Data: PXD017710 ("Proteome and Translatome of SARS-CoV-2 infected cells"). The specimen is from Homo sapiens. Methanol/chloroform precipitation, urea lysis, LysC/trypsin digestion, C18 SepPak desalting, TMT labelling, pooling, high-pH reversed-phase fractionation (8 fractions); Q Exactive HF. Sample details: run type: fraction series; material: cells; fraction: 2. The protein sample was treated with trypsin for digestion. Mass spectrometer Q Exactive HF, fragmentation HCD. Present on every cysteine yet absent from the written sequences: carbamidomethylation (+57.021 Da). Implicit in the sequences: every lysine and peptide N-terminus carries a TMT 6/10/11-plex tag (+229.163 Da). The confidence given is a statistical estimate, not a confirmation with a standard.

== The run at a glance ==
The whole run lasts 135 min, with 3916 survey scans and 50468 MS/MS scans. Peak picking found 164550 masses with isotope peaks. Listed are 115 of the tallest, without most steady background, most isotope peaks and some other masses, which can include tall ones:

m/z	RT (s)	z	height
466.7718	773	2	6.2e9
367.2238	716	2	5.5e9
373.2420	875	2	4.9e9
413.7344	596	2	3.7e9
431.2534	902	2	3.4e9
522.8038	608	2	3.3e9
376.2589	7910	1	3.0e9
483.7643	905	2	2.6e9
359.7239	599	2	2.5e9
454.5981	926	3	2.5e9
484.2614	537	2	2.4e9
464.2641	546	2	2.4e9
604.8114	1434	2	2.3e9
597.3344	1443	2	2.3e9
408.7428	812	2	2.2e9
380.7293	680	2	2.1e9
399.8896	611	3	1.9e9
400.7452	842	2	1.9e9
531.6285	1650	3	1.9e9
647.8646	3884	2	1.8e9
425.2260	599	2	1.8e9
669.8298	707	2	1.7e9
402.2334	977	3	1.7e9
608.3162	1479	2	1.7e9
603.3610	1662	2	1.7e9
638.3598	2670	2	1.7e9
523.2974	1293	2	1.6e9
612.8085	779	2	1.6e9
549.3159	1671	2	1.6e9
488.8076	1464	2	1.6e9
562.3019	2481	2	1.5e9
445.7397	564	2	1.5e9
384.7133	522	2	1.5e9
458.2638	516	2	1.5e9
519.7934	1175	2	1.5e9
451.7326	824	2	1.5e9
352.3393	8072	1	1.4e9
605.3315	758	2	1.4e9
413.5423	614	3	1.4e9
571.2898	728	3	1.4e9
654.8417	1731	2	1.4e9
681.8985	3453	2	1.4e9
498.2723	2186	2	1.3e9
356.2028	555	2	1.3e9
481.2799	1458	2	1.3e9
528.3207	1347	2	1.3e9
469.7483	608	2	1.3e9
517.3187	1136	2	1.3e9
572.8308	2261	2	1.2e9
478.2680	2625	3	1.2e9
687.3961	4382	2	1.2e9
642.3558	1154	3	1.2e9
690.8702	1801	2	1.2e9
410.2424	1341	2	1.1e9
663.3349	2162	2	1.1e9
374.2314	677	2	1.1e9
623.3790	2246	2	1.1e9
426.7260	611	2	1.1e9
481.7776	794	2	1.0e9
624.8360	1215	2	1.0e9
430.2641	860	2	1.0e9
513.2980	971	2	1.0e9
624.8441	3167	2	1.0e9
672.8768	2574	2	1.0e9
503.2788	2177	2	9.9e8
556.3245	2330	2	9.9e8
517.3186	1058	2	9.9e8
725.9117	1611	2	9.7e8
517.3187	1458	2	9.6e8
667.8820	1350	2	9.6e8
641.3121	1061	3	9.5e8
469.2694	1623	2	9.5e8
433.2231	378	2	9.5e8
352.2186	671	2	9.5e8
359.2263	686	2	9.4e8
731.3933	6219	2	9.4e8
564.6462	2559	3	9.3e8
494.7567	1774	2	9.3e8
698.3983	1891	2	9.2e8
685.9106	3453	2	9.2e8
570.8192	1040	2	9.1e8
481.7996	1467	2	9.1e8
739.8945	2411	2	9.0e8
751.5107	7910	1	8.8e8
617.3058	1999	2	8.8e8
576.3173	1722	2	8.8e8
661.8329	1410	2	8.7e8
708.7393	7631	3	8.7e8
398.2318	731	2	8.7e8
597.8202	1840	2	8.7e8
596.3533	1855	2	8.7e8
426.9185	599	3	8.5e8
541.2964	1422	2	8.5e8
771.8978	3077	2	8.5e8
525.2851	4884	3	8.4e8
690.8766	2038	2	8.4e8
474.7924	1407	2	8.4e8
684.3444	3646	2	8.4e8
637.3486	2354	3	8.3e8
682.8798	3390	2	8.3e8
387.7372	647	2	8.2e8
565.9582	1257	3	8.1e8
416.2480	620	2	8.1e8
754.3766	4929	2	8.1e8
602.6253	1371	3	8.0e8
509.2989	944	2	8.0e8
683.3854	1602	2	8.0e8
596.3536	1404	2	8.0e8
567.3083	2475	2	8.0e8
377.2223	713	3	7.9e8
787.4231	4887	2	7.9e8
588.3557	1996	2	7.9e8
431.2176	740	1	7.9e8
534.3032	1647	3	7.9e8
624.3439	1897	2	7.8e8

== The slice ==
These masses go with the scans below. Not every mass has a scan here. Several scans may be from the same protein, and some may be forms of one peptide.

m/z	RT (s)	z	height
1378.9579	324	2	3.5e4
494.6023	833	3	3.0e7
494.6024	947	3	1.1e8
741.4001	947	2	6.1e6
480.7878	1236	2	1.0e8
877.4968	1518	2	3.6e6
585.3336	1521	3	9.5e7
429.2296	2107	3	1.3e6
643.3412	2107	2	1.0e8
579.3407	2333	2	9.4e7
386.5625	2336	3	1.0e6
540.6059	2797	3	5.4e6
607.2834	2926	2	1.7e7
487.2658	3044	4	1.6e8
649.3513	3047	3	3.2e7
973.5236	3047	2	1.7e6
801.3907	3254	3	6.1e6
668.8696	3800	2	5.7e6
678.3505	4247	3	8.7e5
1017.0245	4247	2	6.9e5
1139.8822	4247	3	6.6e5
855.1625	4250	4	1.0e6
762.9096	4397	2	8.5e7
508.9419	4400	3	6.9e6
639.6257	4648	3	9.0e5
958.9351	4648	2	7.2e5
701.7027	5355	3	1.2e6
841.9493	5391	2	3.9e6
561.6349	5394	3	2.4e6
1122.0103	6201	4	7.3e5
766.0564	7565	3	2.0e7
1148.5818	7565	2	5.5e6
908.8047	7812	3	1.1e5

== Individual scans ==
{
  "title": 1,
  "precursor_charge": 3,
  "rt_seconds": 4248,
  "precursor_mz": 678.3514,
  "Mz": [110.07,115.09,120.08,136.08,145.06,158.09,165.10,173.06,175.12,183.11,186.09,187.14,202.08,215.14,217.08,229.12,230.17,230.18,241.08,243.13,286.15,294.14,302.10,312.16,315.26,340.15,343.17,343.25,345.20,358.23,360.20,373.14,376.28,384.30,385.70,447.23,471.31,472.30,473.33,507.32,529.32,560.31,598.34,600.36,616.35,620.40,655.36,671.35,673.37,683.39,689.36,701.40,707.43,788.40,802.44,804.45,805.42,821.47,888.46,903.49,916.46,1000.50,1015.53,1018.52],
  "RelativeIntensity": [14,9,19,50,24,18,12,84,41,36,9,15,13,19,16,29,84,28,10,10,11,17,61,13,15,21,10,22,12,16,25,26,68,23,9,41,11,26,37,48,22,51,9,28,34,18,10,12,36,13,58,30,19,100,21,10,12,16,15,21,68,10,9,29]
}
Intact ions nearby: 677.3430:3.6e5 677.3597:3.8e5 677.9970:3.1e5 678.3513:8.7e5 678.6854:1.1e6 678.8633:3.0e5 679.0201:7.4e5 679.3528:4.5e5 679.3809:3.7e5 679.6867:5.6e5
Ranking:
#1 IEGSGDQVDTLELSGGAR (prob. 99%)
Explained peaks:
145.06 internal GS
158.09 y1-NH3
173.06 internal GD
175.12 y1
186.09 internal GGA
187.14 internal TL-CO
202.08 internal GSG
215.14 internal TL
217.08 internal DT
230.17 tag ion
243.13 internal LE
286.15 y3-NH3
315.26 a1
343.17 y4-NH3
343.25 b1
360.20 y4
447.23 y5
472.30 b2
529.32 b3
560.31 y6
598.34 b4-H2O
616.35 b4
655.36 b5-H2O
671.35 y7-H2O
673.37 b5
689.36 y7
788.40 b6
802.44 y8
888.46 a7
903.49 y9
916.46 b7
1000.50 y10-H2O
1015.53 b8
1018.52 y10

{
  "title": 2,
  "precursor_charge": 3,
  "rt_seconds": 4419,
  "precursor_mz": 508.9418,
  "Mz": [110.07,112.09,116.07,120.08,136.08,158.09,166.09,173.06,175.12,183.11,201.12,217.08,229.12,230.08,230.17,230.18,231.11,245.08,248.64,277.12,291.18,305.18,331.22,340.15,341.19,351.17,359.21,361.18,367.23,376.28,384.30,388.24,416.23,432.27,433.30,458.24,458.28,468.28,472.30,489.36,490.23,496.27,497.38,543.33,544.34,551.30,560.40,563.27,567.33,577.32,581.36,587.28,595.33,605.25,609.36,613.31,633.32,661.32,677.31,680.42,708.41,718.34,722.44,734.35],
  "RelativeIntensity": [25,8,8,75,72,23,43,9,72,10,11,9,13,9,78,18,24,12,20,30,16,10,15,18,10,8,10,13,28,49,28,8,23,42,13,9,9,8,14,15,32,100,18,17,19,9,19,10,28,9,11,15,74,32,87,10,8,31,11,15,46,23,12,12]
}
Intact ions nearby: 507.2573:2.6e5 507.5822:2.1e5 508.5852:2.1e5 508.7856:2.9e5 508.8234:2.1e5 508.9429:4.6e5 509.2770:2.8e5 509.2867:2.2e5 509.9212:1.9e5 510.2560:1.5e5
Ranking:
#1 TTYLVLDEADR (prob. 99%)
Explained peaks:
112.09 imm. R-NH3
136.08 imm. Y
158.09 y1-NH3
175.12 y1
230.17 tag ion
331.22 b1
361.18 y3
432.27 b2
490.23 y4
567.33 a3
577.32 b3-H2O
595.33 b3
605.25 y5
680.42 a4
708.41 b4
718.34 y6

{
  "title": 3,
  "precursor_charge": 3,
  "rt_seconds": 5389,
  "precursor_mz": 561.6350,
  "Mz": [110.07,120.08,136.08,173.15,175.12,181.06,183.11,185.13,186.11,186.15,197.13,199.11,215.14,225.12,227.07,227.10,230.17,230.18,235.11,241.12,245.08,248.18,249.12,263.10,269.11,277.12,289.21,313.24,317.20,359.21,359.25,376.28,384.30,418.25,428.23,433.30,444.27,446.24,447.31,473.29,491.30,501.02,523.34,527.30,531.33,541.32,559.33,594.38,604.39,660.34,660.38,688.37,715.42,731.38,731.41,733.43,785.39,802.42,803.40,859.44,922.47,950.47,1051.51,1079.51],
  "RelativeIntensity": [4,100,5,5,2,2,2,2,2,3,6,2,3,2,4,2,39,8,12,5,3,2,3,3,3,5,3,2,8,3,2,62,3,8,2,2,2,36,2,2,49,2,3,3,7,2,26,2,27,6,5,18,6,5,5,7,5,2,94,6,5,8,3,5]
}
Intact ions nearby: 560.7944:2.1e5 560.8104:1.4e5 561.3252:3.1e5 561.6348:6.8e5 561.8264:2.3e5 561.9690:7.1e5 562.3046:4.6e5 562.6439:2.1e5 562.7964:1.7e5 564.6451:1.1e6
Ranking:
#1 SELEDFELDK (prob. 99%)
Explained peaks:
120.08 imm. F
227.07 internal ED-H2O
230.17 tag ion
235.11 internal DF-CO
245.08 internal ED
249.12 internal FE-CO
263.10 internal DF
277.12 internal FE
289.21 a1
317.20 b1
359.25 y1-NH3
376.28 y1
418.25 a2
428.23 b2-H2O
446.24 b2
473.29 y2-H2O
491.30 y2
531.33 a3
541.32 b3-H2O
559.33 b3
604.39 y3
660.38 a4
688.37 b4
715.42 y4-H2O
733.43 y4
785.39 b5-H2O
803.40 b5
922.47 a6
950.47 b6
1051.51 a7
1079.51 b7

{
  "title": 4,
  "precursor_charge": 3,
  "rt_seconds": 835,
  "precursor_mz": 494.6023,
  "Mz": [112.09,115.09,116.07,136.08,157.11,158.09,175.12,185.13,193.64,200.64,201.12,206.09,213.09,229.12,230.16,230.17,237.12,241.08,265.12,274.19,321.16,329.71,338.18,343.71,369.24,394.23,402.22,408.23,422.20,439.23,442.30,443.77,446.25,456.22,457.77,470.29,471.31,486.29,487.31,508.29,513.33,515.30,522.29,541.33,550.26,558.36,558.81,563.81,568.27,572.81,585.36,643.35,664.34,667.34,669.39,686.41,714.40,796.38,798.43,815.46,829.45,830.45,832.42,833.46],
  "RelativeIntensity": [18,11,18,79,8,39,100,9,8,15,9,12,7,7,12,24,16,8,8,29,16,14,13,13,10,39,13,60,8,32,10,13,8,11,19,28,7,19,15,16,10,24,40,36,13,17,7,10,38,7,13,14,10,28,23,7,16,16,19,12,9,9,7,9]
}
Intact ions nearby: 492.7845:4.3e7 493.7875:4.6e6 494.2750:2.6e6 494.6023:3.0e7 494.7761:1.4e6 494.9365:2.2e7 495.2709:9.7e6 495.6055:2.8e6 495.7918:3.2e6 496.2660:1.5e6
Ranking:
#1 RTAQEVETYR (prob. 99%)
Explained peaks:
112.09 imm. R-NH3
136.08 imm. Y
157.11 y1-H2O
158.09 y1-NH3
175.12 y1
193.64 b1++
201.12 internal EV-CO
229.12 internal EV
230.17 tag ion
237.12 internal TY-CO
265.12 internal TY
321.16 y2-NH3
338.18 y2
343.71 b4++
408.23 b5++
422.20 y3-NH3
439.23 y3
457.77 b6++
470.29 b2-NH3
522.29 b7++
541.33 b3-NH3
550.26 y4-H2O
558.36 b3
563.81 b8-H2O++
568.27 y4
572.81 b8++
667.34 y5
669.39 b4-NH3
796.38 y6
798.43 b5-NH3
815.46 b5

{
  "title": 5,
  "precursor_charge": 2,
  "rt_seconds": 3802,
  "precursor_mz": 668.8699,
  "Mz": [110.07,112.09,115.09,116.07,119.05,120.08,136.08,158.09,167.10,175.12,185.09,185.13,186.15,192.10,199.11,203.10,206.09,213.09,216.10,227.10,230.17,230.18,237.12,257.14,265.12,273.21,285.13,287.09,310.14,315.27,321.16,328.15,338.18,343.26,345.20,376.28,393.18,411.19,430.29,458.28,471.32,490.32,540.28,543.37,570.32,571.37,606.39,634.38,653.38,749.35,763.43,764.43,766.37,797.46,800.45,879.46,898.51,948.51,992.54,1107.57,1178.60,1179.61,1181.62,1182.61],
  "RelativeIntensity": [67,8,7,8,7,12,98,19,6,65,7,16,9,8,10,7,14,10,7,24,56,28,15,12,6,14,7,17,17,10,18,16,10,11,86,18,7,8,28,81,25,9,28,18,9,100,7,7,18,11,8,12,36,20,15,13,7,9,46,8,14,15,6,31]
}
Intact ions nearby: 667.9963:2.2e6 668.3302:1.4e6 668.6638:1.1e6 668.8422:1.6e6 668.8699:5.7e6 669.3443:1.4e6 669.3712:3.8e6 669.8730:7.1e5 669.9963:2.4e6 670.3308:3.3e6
Ranking:
#1 DLLPETTYR (prob. 99%)
Explained peaks:
112.09 imm. R-NH3
136.08 imm. Y
158.09 y1-NH3
175.12 y1
185.09 internal TT-H2O
199.11 internal PE-CO
203.10 internal TT
227.10 internal PE
230.17 tag ion
237.12 internal TY-CO
265.12 internal TY
310.14 internal PET-H2O
321.16 y2-NH3
328.15 internal PET
338.18 y2
345.20 b1
430.29 a2
458.28 b2
540.28 y4
543.37 a3
571.37 b3
749.35 y6-NH3
766.37 y6
797.46 b5
879.46 y7
898.51 b6
992.54 y8

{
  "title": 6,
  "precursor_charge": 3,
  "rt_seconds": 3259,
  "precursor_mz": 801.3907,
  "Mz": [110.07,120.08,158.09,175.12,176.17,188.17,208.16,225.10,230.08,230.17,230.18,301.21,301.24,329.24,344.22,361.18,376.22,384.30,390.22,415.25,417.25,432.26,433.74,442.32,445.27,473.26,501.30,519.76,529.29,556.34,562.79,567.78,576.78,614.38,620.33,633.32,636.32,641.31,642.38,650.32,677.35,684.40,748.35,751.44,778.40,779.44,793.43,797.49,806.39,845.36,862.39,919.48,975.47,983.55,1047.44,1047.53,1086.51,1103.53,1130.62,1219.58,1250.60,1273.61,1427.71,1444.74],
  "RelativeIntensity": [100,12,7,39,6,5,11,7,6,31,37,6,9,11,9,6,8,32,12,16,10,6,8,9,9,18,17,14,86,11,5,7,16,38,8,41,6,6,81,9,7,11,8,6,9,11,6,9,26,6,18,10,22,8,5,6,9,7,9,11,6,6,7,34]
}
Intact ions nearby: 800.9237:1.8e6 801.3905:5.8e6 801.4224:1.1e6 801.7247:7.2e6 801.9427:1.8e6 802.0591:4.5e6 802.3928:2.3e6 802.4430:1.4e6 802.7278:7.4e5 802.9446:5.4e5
Ranking:
#1 ANNLHSGDNFQLNDSEIER (prob. 99%)
Explained peaks:
110.07 imm. H
120.08 imm. F
158.09 y1-NH3
175.12 y1
225.10 internal HS
230.08 internal DN
230.17 tag ion
301.21 b1
390.22 b5++
415.25 b2
417.25 y3
433.74 b6++
501.30 a3
519.76 b8++
529.29 b3
567.78 b9-H2O++
576.78 b9++
614.38 a4
633.32 y5
641.31 b10-H2O++
642.38 b4
650.32 b10++
748.35 y6
751.44 a5
779.44 b5
845.36 y7-NH3
862.39 y7
975.47 y8
1086.51 y9-NH3
1103.53 y9
1250.60 y10

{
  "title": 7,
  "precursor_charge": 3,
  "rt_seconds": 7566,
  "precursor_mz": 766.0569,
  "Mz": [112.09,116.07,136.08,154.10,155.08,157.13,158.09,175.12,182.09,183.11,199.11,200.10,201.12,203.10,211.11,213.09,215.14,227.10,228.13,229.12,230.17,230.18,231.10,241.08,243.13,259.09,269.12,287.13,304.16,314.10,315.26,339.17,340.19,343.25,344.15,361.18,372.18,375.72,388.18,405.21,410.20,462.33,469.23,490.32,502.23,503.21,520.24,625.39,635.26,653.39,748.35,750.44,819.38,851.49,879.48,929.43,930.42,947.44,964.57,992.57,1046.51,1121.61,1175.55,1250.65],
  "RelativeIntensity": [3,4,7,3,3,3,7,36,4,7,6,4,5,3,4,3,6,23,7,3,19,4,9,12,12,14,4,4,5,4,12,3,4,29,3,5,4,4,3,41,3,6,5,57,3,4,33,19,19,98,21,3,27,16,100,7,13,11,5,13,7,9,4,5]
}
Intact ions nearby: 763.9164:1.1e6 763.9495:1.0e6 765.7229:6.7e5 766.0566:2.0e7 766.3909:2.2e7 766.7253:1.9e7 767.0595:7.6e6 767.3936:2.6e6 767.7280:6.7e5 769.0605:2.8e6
Ranking:
#1 IFYPEIEEVQALDDTER (prob. 99%)
Explained peaks:
112.09 imm. R-NH3
136.08 imm. Y
158.09 y1-NH3
175.12 y1
199.11 internal PE-CO
200.10 internal QA
201.12 internal EV-CO
203.10 internal TE-CO
211.11 internal EV-H2O
213.09 internal TE-H2O
215.14 internal EI-CO
227.10 internal PE
228.13 internal VQ
229.12 internal EV
230.17 tag ion
231.10 internal TE
241.08 internal EE-H2O
243.13 internal EI
259.09 internal EE
287.13 y2-NH3
304.16 y2
315.26 a1
340.19 internal PEI
343.25 b1
344.15 internal LDD
372.18 internal EIE
388.18 y3-NH3
405.21 y3
462.33 a2
469.23 internal PEIE
490.32 b2
502.23 y4-H2O
503.21 y4-NH3
520.24 y4
625.39 a3
635.26 y5
653.39 b3
748.35 y6
750.44 b4
819.38 y7
851.49 a5
879.48 b5
929.43 y8-H2O
930.42 y8-NH3
947.44 y8
964.57 a6
992.57 b6
1046.51 y9
1121.61 b7
1175.55 y10
1250.65 b8

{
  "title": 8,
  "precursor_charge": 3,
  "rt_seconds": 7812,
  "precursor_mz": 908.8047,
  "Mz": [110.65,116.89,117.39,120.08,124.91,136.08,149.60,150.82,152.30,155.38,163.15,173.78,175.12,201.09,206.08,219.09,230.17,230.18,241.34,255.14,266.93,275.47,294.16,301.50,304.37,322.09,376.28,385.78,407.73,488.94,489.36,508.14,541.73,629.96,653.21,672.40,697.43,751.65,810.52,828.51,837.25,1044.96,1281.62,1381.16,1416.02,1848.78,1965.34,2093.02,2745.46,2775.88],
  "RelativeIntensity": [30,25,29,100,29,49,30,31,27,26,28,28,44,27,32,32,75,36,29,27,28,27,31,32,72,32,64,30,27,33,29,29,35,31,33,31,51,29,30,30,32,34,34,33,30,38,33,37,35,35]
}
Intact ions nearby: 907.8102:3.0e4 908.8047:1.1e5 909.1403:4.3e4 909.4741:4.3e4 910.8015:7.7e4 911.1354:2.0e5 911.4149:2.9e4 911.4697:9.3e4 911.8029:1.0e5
Ranking: unknown

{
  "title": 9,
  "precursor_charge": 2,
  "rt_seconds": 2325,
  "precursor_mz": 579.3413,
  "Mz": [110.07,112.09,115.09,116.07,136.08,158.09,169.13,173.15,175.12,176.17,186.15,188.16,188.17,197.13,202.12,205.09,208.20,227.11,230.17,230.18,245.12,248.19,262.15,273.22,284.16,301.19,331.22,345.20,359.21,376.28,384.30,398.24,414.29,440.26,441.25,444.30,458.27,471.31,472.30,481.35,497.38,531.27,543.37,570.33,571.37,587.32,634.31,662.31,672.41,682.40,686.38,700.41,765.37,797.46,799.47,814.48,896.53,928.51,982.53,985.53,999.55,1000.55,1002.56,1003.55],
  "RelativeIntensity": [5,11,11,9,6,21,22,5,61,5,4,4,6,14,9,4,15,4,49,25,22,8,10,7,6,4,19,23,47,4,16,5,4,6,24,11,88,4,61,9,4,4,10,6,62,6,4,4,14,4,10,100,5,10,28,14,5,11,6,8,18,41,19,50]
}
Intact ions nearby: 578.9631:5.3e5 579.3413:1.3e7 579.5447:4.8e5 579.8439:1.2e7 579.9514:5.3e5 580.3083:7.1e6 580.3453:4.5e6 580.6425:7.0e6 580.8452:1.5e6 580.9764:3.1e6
Ranking:
#1 ELVEPVSR (prob. 99%)
Explained peaks:
112.09 imm. R-NH3
158.09 y1-NH3
169.13 internal PV-CO
175.12 y1
197.13 internal PV
230.17 tag ion
245.12 y2-NH3
262.15 y2
284.16 internal PVS
331.22 a1
359.21 b1
440.26 y4-H2O
441.25 y4-NH3
444.30 a2
458.27 y4
472.30 b2
543.37 a3
570.33 precursor-H2O++
571.37 b3
587.32 y5
672.41 a4
682.40 b4-H2O
686.38 y6
700.41 b4
797.46 b5
799.47 y7
896.53 b6

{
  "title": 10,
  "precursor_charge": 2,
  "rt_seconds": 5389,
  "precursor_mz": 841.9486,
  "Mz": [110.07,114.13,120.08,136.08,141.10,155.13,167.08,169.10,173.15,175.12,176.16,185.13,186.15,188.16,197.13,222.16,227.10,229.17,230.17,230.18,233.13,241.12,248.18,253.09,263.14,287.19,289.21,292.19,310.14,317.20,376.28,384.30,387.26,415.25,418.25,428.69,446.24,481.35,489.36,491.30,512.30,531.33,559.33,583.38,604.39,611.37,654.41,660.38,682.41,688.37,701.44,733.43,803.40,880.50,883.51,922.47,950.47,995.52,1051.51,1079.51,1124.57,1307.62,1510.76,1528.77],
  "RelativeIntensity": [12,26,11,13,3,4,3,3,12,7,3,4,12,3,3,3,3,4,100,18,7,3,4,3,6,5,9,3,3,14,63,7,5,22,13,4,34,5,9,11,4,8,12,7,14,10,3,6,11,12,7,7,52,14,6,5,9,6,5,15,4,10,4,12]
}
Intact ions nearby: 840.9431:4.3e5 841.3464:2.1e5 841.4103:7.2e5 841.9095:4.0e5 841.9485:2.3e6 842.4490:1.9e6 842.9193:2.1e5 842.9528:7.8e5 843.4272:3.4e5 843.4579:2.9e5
Same neutral mass as scan 3, in a different charge state and at about the same time. Shared peaks include scan 3's b4, b5, b6, b7, y1, y2, y3 and y4.
Ranking:
#1 SELEDFELDK (prob. 99%)
Explained peaks:
120.08 imm. F
230.17 tag ion
289.21 a1
317.20 b1
376.28 y1
418.25 a2
446.24 b2
491.30 y2
531.33 a3
559.33 b3
604.39 y3
660.38 a4
688.37 b4
733.43 y4
803.40 b5
880.50 y5
922.47 a6
950.47 b6
995.52 y6
1051.51 a7
1079.51 b7
1124.57 y7
1307.62 b9

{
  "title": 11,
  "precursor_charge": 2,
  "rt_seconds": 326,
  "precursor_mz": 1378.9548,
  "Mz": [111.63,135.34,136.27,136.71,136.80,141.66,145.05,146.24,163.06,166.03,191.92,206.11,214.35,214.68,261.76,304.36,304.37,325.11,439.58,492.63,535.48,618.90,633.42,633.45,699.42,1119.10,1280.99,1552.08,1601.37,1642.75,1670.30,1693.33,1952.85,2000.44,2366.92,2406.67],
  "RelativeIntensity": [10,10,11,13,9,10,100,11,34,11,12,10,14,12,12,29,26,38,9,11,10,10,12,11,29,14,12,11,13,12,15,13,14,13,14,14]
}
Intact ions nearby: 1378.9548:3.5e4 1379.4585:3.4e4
Ranking: no reliable match

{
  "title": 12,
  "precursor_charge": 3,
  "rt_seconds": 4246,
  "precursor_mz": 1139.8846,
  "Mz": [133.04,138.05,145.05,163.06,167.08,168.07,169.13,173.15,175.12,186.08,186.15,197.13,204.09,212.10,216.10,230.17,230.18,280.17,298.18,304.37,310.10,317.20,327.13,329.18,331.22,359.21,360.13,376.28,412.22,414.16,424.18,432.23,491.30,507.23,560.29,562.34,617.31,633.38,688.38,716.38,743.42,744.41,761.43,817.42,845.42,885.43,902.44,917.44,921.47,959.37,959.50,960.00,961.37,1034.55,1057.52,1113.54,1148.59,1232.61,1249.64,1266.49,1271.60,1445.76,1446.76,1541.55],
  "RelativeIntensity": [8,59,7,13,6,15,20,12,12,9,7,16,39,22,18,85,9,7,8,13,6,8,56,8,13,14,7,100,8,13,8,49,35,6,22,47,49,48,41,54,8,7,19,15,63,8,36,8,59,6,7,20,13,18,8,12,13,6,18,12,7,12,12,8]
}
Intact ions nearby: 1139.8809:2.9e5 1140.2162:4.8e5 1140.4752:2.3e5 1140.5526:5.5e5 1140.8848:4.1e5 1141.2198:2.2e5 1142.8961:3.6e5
Ranking:
#1 SDQGVEGPGGTGGSGSSPNDPVTNICQAADK (prob. 99%)
Explained peaks:
133.04 imm. C(cam)
169.13 internal PV-CO
197.13 internal PV
212.10 internal PN
216.10 internal TN
230.17 tag ion
280.17 internal PVT-H2O
298.18 internal PVT
317.20 b1
327.13 internal PND
329.18 internal TNI
360.13 internal CQA
376.28 y1
412.22 internal PVTN
414.16 internal SPND
424.18 internal PNDP
432.23 b2
491.30 y2
560.29 b3
562.34 y3
617.31 b4
633.38 y4
688.38 a5
716.38 b5
743.42 y5-H2O
744.41 y5-NH3
761.43 y5
817.42 a6
845.42 b6
902.44 b7
921.47 y6
1034.55 y7
1113.54 b10
1148.59 y8
1232.61 y9-NH3
1249.64 y9
1271.60 b12
1445.76 y11
1446.76 y11 M+1

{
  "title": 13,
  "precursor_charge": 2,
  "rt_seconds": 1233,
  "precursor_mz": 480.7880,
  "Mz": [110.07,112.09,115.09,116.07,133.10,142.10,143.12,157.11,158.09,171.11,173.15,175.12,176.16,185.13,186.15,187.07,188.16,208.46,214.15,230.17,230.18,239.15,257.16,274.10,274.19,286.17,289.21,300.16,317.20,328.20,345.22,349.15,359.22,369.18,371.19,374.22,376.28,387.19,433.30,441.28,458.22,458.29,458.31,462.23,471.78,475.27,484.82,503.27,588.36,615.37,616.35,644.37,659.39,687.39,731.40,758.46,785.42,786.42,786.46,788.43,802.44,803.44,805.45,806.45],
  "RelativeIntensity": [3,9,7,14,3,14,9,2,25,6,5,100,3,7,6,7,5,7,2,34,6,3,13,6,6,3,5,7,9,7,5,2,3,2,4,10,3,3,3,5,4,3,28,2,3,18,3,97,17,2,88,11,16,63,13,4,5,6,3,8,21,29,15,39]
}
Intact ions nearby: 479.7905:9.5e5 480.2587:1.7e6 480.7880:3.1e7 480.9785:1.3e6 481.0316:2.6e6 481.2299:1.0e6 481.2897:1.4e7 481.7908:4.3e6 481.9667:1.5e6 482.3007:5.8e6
Ranking:
#1 SGELAVR (prob. 99%)
Explained peaks:
112.09 imm. R-NH3
143.12 internal AV-CO
157.11 y1-H2O
158.09 y1-NH3
171.11 internal AV
175.12 y1
185.13 internal LA
187.07 internal GE
230.17 tag ion
257.16 y2-NH3
274.19 y2
289.21 a1
300.16 internal GEL
317.20 b1
328.20 y3-NH3
345.22 y3
371.19 internal GELA
374.22 b2
441.28 y4-NH3
458.31 y4
471.78 precursor-H2O++
475.27 a3
503.27 b3
588.36 a4
616.35 b4
644.37 y6
659.39 a5
687.39 b5
758.46 a6
786.46 b6

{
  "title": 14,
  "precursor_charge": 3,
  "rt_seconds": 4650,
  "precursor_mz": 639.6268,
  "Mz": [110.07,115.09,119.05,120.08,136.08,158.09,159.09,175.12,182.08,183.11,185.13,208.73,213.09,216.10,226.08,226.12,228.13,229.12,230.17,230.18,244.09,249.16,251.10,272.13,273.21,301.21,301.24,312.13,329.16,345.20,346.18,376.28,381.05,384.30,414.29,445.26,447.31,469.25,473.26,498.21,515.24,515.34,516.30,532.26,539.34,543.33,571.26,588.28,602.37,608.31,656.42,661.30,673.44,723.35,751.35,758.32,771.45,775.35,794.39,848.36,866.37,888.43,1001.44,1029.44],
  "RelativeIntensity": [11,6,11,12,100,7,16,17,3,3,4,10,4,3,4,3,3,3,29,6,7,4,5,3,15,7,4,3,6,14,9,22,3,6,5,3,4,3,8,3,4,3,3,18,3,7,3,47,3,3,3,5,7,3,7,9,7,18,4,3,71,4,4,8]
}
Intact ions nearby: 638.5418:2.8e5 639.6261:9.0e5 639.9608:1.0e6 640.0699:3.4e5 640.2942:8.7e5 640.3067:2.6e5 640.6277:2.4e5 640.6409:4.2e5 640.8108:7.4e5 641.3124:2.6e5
Ranking:
#1 DQDYDYLNEWGNR (prob. 99%)
Explained peaks:
136.08 imm. Y
158.09 y1-NH3
159.09 imm. W
175.12 y1
216.10 internal QD-CO
228.13 internal LN
230.17 tag ion
244.09 internal QD
272.13 y2-NH3
329.16 y3-NH3
345.20 b1
346.18 y3
445.26 a2
473.26 b2
515.24 y4-NH3
532.26 y4
571.26 b3-NH3
588.28 b3
661.30 y5
723.35 a4
751.35 b4
758.32 y6-NH3
775.35 y6
848.36 b5-H2O
866.37 b5
888.43 y7
1001.44 a6
1029.44 b6

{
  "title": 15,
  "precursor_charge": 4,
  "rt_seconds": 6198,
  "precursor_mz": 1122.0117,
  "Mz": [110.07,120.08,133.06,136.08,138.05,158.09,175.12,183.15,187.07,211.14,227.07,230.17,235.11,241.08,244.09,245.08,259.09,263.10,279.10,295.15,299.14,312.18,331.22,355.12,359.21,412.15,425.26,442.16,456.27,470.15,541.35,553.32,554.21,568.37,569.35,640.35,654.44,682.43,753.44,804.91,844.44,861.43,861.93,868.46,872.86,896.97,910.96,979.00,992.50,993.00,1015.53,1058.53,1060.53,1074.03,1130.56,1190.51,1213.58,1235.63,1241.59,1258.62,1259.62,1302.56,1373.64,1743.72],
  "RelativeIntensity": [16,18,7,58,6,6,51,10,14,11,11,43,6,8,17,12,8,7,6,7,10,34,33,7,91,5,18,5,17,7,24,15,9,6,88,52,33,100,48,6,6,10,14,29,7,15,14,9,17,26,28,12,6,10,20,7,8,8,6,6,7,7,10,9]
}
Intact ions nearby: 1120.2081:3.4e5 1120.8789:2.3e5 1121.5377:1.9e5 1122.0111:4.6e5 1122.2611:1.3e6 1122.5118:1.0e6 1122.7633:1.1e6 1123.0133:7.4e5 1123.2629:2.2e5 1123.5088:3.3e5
Ranking:
#1 EPLLPPEDDTRDNVYYYDEEGGGEEDQDFDLSQLHR (prob. 99%)
Explained peaks:
110.07 imm. H
120.08 imm. F
136.08 imm. Y
158.09 y1-NH3
175.12 y1
183.15 internal PL-CO
187.07 internal EG
211.14 internal PL
227.07 internal ED-H2O
230.17 tag ion
235.11 internal DF-CO
241.08 internal EE-H2O
244.09 internal DQ
245.08 internal ED
259.09 internal EE
263.10 internal DF
279.10 internal YD
295.15 y2-NH3
312.18 y2
331.22 a1
359.21 b1
425.26 y3
442.16 internal YYD
456.27 b2
541.35 a3
553.32 y4
554.21 internal PPEDD
569.35 b3
640.35 y5
654.44 a4
682.43 b4
753.44 y6
861.43 b13++
861.93 b13++ M+1
868.46 y7
910.96 b14++
992.50 b15++
993.00 b15++ M+1
1015.53 y8
1074.03 b16++
1130.56 y9
1235.63 b9
1241.59 y10-NH3
1258.62 y10
1259.62 y10 M+1
1373.64 y11

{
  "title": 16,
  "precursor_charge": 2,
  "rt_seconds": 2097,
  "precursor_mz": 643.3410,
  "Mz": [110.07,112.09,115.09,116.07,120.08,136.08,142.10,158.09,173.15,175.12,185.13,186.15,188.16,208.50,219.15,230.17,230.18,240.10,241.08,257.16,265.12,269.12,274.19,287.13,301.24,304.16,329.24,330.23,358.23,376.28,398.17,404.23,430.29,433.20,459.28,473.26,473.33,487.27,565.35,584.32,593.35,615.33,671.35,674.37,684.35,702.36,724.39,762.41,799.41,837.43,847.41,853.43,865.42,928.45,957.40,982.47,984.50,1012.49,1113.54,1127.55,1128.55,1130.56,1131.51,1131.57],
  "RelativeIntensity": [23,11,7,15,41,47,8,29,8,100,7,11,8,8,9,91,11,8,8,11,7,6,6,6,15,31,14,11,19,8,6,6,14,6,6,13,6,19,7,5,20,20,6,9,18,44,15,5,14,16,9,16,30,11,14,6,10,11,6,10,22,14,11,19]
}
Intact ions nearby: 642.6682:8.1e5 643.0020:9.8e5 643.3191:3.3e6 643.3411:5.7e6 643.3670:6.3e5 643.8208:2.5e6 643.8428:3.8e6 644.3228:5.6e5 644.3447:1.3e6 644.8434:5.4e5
Ranking:
#1 QEQSYFVR (prob. 99%)
Explained peaks:
112.09 imm. R-NH3
120.08 imm. F
136.08 imm. Y
158.09 y1-NH3
175.12 y1
230.17 tag ion
257.16 y2-NH3
274.19 y2
330.23 a1
358.23 b1
398.17 internal SYF
404.23 y3-NH3
459.28 a2
487.27 b2
584.32 y4
615.33 b3
671.35 y5
674.37 a4
684.35 b4-H2O
702.36 b4
799.41 y6
837.43 a5
847.41 b5-H2O
865.42 b5
928.45 y7
984.50 a6
1012.49 b6

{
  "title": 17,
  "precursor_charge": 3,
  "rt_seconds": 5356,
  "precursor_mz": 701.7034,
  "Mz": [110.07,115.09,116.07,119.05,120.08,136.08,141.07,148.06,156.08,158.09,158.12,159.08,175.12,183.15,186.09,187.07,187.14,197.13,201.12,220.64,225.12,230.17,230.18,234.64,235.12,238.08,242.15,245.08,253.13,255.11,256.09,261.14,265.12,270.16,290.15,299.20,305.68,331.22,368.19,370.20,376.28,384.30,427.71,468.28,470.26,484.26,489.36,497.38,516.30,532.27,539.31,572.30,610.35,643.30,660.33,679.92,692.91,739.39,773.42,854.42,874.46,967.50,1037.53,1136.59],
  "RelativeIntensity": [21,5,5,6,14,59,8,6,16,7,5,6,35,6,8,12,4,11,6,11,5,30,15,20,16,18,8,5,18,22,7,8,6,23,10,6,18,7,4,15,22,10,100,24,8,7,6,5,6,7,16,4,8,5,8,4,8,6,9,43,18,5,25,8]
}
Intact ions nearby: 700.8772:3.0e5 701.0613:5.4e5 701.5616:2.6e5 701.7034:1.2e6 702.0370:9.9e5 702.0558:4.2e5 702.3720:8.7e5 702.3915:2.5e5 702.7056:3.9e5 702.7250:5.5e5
Ranking:
#1 THAAEDIVYTLQLEDR (prob. 99%)
Explained peaks:
110.07 imm. H
136.08 imm. Y
158.09 y1-NH3
175.12 y1
230.17 tag ion
234.64 b2++
242.15 internal LQ
245.08 internal ED
265.12 internal YT
270.16 b3++
290.15 y2
305.68 b4++
331.22 b1
370.20 b5++
427.71 b6++
468.28 b2
484.26 b7++
532.27 y4
539.31 b3
610.35 b4
643.30 y5-NH3
660.33 y5
739.39 b5
773.42 y6
854.42 b6
874.46 y7
967.50 b7
1037.53 y8
1136.59 y9

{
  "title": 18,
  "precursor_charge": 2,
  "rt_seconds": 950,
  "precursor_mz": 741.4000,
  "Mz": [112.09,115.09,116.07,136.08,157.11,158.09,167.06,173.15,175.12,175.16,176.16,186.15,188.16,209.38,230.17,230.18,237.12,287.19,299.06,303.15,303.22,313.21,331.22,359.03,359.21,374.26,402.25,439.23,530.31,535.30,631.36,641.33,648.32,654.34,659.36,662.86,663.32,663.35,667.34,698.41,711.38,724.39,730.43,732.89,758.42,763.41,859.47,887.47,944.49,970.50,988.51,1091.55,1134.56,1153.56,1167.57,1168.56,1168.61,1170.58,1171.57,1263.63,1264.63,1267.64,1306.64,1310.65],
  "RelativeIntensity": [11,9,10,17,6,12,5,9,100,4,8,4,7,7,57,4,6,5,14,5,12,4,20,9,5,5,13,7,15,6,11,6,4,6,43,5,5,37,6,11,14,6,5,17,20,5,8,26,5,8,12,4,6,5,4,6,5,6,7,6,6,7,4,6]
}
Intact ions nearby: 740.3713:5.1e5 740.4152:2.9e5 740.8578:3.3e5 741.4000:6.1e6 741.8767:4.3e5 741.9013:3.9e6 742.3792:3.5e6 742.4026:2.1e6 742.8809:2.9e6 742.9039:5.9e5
Ranking:
#1 TAQEVETYRR (prob. 99%)
Explained peaks:
112.09 imm. R-NH3
136.08 imm. Y
157.11 y1-H2O
158.09 y1-NH3
175.12 y1
230.17 tag ion
303.22 a1
313.21 y2-H2O
331.22 b1
374.26 a2
402.25 b2
530.31 b3
631.36 a4
654.34 b9++
659.36 b4
730.43 a5
732.89 precursor-NH3++
758.42 b5
859.47 a6
887.47 b6
970.50 b7-H2O
988.51 b7
1134.56 b8-NH3

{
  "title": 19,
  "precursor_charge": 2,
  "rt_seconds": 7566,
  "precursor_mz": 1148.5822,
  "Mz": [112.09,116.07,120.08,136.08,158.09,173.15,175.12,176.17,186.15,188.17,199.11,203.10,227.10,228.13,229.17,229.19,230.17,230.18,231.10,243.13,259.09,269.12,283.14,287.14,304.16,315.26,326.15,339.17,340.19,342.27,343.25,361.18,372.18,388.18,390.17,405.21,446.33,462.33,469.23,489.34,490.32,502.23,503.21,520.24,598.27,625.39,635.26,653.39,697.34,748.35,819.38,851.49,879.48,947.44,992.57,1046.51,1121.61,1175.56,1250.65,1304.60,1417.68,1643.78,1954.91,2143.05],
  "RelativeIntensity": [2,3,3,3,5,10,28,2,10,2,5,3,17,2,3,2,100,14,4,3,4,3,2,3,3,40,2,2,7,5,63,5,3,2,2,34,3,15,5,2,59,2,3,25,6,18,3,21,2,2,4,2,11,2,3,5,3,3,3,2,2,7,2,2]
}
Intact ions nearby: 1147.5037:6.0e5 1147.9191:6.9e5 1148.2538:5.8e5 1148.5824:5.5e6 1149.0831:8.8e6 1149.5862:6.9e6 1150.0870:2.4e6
The same neutral mass as scan 7, at another charge and at about the same time. Shared peaks include that scan's y3, y4, y5, y6, y7, y8, y9 and y10.
Ranking:
#1 IFYPEIEEVQALDDTER (prob. 99%)
Explained peaks:
112.09 imm. R-NH3
120.08 imm. F
136.08 imm. Y
158.09 y1-NH3
175.12 y1
199.11 internal PE-CO
203.10 internal TE-CO
227.10 internal PE
228.13 internal VQ
230.17 tag ion
231.10 internal TE
243.13 internal EI
259.09 internal EE
287.14 y2-NH3
304.16 y2
315.26 a1
340.19 internal PEI
343.25 b1
372.18 internal EIE
388.18 y3-NH3
390.17 internal YPE
405.21 y3
462.33 a2
469.23 internal PEIE
490.32 b2
502.23 y4-H2O
503.21 y4-NH3
520.24 y4
598.27 internal PEIEE
625.39 a3
635.26 y5
653.39 b3
697.34 internal PEIEEV
748.35 y6
819.38 y7
851.49 a5
879.48 b5
947.44 y8
992.57 b6
1046.51 y9
1121.61 b7
1175.56 y10
1250.65 b8
1304.60 y11
1417.68 y12
1643.78 y14

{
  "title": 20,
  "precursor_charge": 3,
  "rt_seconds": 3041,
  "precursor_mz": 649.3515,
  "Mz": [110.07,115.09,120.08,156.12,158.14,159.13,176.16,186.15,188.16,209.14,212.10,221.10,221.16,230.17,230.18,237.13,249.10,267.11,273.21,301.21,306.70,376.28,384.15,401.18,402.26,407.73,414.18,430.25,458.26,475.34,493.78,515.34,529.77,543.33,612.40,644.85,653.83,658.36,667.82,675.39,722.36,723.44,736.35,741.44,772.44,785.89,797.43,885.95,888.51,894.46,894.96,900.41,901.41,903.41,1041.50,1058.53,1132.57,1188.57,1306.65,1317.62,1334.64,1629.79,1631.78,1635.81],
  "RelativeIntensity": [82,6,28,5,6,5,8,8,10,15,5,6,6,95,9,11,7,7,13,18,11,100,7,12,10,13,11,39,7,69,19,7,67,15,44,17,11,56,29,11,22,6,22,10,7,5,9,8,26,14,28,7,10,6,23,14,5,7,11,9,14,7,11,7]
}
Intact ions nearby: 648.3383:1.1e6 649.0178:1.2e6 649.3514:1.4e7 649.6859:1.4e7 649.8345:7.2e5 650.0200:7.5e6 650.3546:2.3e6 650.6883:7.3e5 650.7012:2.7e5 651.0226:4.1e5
Ranking:
#1 AELDREDFEHVK (prob. 99%)
Explained peaks:
110.07 imm. H
120.08 imm. F
209.14 internal HV-CO
230.17 tag ion
237.13 internal HV
249.10 internal EH-H2O
267.11 internal EH
273.21 a1
301.21 b1
306.70 y3++
376.28 y1
401.18 internal DRE
402.26 a2
407.73 b5++
414.18 internal FEH
430.25 b2
475.34 y2
515.34 a3
529.77 b7++
543.33 b3
612.40 y3
644.85 y8++
658.36 b4
667.82 b9++
723.44 y4-H2O
736.35 b10++
741.44 y4
785.89 b11++
797.43 b5-NH3
888.51 y5
1041.50 b7-NH3
1058.53 b7
1188.57 b8-NH3
1306.65 a9
1317.62 b9-NH3
1334.64 b9

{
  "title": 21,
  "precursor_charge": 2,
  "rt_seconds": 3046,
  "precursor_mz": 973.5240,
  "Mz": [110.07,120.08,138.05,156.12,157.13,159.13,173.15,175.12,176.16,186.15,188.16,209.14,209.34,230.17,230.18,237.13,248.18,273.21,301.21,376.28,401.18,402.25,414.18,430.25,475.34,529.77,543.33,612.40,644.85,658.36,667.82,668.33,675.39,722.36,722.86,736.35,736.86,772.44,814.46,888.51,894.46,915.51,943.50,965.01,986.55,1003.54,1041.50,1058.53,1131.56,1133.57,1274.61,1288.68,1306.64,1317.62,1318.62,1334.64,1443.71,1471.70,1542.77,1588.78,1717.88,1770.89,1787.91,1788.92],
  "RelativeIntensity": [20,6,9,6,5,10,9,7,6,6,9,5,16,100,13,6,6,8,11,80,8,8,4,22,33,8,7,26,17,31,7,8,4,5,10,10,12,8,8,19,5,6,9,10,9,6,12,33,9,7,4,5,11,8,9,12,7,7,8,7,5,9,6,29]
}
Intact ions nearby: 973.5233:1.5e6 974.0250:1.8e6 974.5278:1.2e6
Same neutral mass as scan 20, in a different charge state and at about the same time. The peaks in common include that scan's b9, b9++, b10++, y1, y2, y3, y5 and y8++.
Ranking:
#1 AELDREDFEHVK (prob. 99%)
Explained peaks:
110.07 imm. H
120.08 imm. F
209.14 internal HV-CO
230.17 tag ion
237.13 internal HV
273.21 a1
301.21 b1
376.28 y1
401.18 internal DRE
402.25 a2
414.18 internal FEH
430.25 b2
475.34 y2
529.77 b7++
543.33 b3
612.40 y3
644.85 y8++
658.36 b4
667.82 b9++
668.33 b9++ M+1
736.35 b10++
736.86 b10++ M+1
814.46 b5
888.51 y5
915.51 a6
943.50 b6
965.01 precursor-NH3++
1003.54 y6
1041.50 b7-NH3
1058.53 b7
1288.68 y8
1306.64 a9
1317.62 b9-NH3
1318.62 b9-NH3 M+1
1334.64 b9
1443.71 a10
1471.70 b10

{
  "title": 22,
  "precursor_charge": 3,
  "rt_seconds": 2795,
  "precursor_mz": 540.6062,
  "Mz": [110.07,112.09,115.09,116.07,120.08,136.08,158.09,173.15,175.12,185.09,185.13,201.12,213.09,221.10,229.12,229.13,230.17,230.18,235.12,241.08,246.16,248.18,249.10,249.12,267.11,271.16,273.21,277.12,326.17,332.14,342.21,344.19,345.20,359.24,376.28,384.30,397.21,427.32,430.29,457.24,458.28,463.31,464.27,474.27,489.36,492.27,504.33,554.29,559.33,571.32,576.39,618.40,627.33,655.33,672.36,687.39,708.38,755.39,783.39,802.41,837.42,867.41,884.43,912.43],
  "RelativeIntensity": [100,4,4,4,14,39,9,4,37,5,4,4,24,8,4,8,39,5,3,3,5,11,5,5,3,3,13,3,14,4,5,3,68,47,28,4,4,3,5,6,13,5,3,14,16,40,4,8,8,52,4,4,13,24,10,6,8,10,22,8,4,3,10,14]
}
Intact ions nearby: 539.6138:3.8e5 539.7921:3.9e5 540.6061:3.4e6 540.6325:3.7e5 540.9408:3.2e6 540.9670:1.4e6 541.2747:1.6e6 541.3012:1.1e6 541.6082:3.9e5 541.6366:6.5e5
Ranking:
#1 N(+0.98)FYQEHPDLAR (prob. 99%)
Explained peaks:
110.07 imm. H
112.09 imm. R-NH3
120.08 imm. F
136.08 imm. Y
158.09 y1-NH3
175.12 y1
185.09 internal PD-CO
185.13 internal LA
201.12 internal DL-CO
213.09 internal PD
229.12 internal DL
229.13 y2-NH3
230.17 tag ion
235.12 internal HP
246.16 y2
249.10 internal EH-H2O
267.11 internal EH
326.17 internal PDL
342.21 y3-NH3
345.20 b1
359.24 y3
397.21 internal PDLA
457.24 y4-NH3
464.27 a2
474.27 y4
492.27 b2
554.29 y5-NH3
571.32 y5
627.33 a3
655.33 b3
708.38 y6
755.39 a4
783.39 b4
837.42 y7
884.43 a5
912.43 b5

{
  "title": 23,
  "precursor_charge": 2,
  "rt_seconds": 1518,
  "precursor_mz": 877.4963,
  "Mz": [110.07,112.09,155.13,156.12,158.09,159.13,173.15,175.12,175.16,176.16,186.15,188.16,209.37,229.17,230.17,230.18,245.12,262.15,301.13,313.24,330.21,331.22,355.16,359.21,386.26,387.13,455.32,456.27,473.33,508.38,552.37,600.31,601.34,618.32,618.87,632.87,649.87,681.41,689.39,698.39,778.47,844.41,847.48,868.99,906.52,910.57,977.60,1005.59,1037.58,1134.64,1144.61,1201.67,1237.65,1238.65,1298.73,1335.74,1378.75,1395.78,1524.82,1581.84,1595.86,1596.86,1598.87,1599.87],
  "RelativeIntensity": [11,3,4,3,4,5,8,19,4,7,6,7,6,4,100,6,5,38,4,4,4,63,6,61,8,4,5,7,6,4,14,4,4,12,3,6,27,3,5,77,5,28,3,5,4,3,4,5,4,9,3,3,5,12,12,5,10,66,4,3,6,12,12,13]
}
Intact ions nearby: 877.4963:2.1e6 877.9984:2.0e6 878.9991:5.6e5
Ranking:
#1 EPPKPEQVESR (prob. 99%)
Explained peaks:
112.09 imm. R-NH3
158.09 y1-NH3
175.12 y1
230.17 tag ion
245.12 y2-NH3
262.15 y2
331.22 a1
355.16 internal PEQ
359.21 b1
455.32 internal PK
456.27 b2
552.37 internal PPK
600.31 y5-H2O
601.34 y8++
618.32 y5
632.87 b7++
649.87 y9++
681.41 internal PKPE
689.39 y10-H2O++
698.39 y10++
778.47 internal PPKPE
844.41 y7
868.99 precursor-NH3++
906.52 internal PPKPEQ
910.57 b4
1201.67 y8
1298.73 y9
1378.75 y10-NH3
1395.78 y10

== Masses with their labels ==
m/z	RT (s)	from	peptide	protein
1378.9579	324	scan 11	unlabelled	-
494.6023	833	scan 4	RTAQEVETYR	DDX5
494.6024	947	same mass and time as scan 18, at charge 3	TAQEVETYRR	DDX5
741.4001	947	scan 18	TAQEVETYRR	DDX5
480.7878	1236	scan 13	SGELAVR	ACADVL
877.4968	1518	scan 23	EPPKPEQVESR	PLIN3
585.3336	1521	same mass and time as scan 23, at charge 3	EPPKPEQVESR	PLIN3
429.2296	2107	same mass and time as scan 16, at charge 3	QEQSYFVR	PLIN3
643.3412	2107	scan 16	QEQSYFVR	PLIN3
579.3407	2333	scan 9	ELVEPVSR	ACADVL
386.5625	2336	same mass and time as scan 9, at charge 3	ELVEPVSR	ACADVL
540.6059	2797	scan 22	N(+0.98)FYQEHPDLAR	DDX5
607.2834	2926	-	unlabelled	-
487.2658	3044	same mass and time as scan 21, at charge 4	AELDREDFEHVK	CDH1
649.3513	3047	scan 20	AELDREDFEHVK	CDH1
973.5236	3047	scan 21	AELDREDFEHVK	CDH1
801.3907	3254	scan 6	ANNLHSGDNFQLNDSEIER	OSBPL8
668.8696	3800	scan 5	DLLPETTYR	FNDC3B
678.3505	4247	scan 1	IEGSGDQVDTLELSGGAR	DNM2
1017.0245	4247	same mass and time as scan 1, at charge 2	IEGSGDQVDTLELSGGAR	DNM2
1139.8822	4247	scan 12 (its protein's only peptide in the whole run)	SDQGVEGPGGTGGSGSSPNDPVTNICQAADK	RXRB (rests on one peptide)
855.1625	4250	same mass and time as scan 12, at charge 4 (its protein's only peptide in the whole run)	SDQGVEGPGGTGGSGSSPNDPVTNICQAADK	RXRB (rests on one peptide)
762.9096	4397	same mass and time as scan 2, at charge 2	TTYLVLDEADR	DDX5
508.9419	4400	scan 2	TTYLVLDEADR	DDX5
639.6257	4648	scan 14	DQDYDYLNEWGNR	CDH1
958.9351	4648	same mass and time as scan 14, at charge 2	DQDYDYLNEWGNR	CDH1
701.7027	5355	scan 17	THAAEDIVYTLQLEDR	FNDC3B
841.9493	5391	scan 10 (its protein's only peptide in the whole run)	SELEDFELDK	FANCI (rests on one peptide)
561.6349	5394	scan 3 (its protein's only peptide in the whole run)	SELEDFELDK	FANCI (rests on one peptide)
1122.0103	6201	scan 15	EPLLPPEDDTRDNVYYYDEEGGGEEDQDFDLSQLHR	CDH1
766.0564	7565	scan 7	IFYPEIEEVQALDDTER	DUT
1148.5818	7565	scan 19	IFYPEIEEVQALDDTER	DUT
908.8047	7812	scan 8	unlabelled	-

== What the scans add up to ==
- Scans 2, 4, 18 and 22: 4 peptides of Probable ATP-dependent RNA helicase DDX5 (DDX5, P17844). These scans cover residues 57-78 and 242-252 of its 614 residues.
- Scans 5 and 17: 2 peptides of Fibronectin type III domain-containing protein 3B (FNDC3B, Q53EP0). These scans cover residues 924-932 and 985-1000 of its 1204 residues.
- Scans 9 and 13: 2 peptides of Very long-chain specific acyl-CoA dehydrogenase, mitochondrial (ACADVL, P49748). These scans cover residues 104-111 and 532-538 of its 655 residues.
- Scans 14, 15, 20 and 21: 3 peptides of Cadherin-1 (CDH1, P12830). These scans cover residues 546-557, 739-774 and 856-868 of its 882 residues.
- Scans 16 and 23: 2 peptides of Perilipin-3 (PLIN3, O60664). These scans cover residues 231-238 and 315-325 of its 434 residues.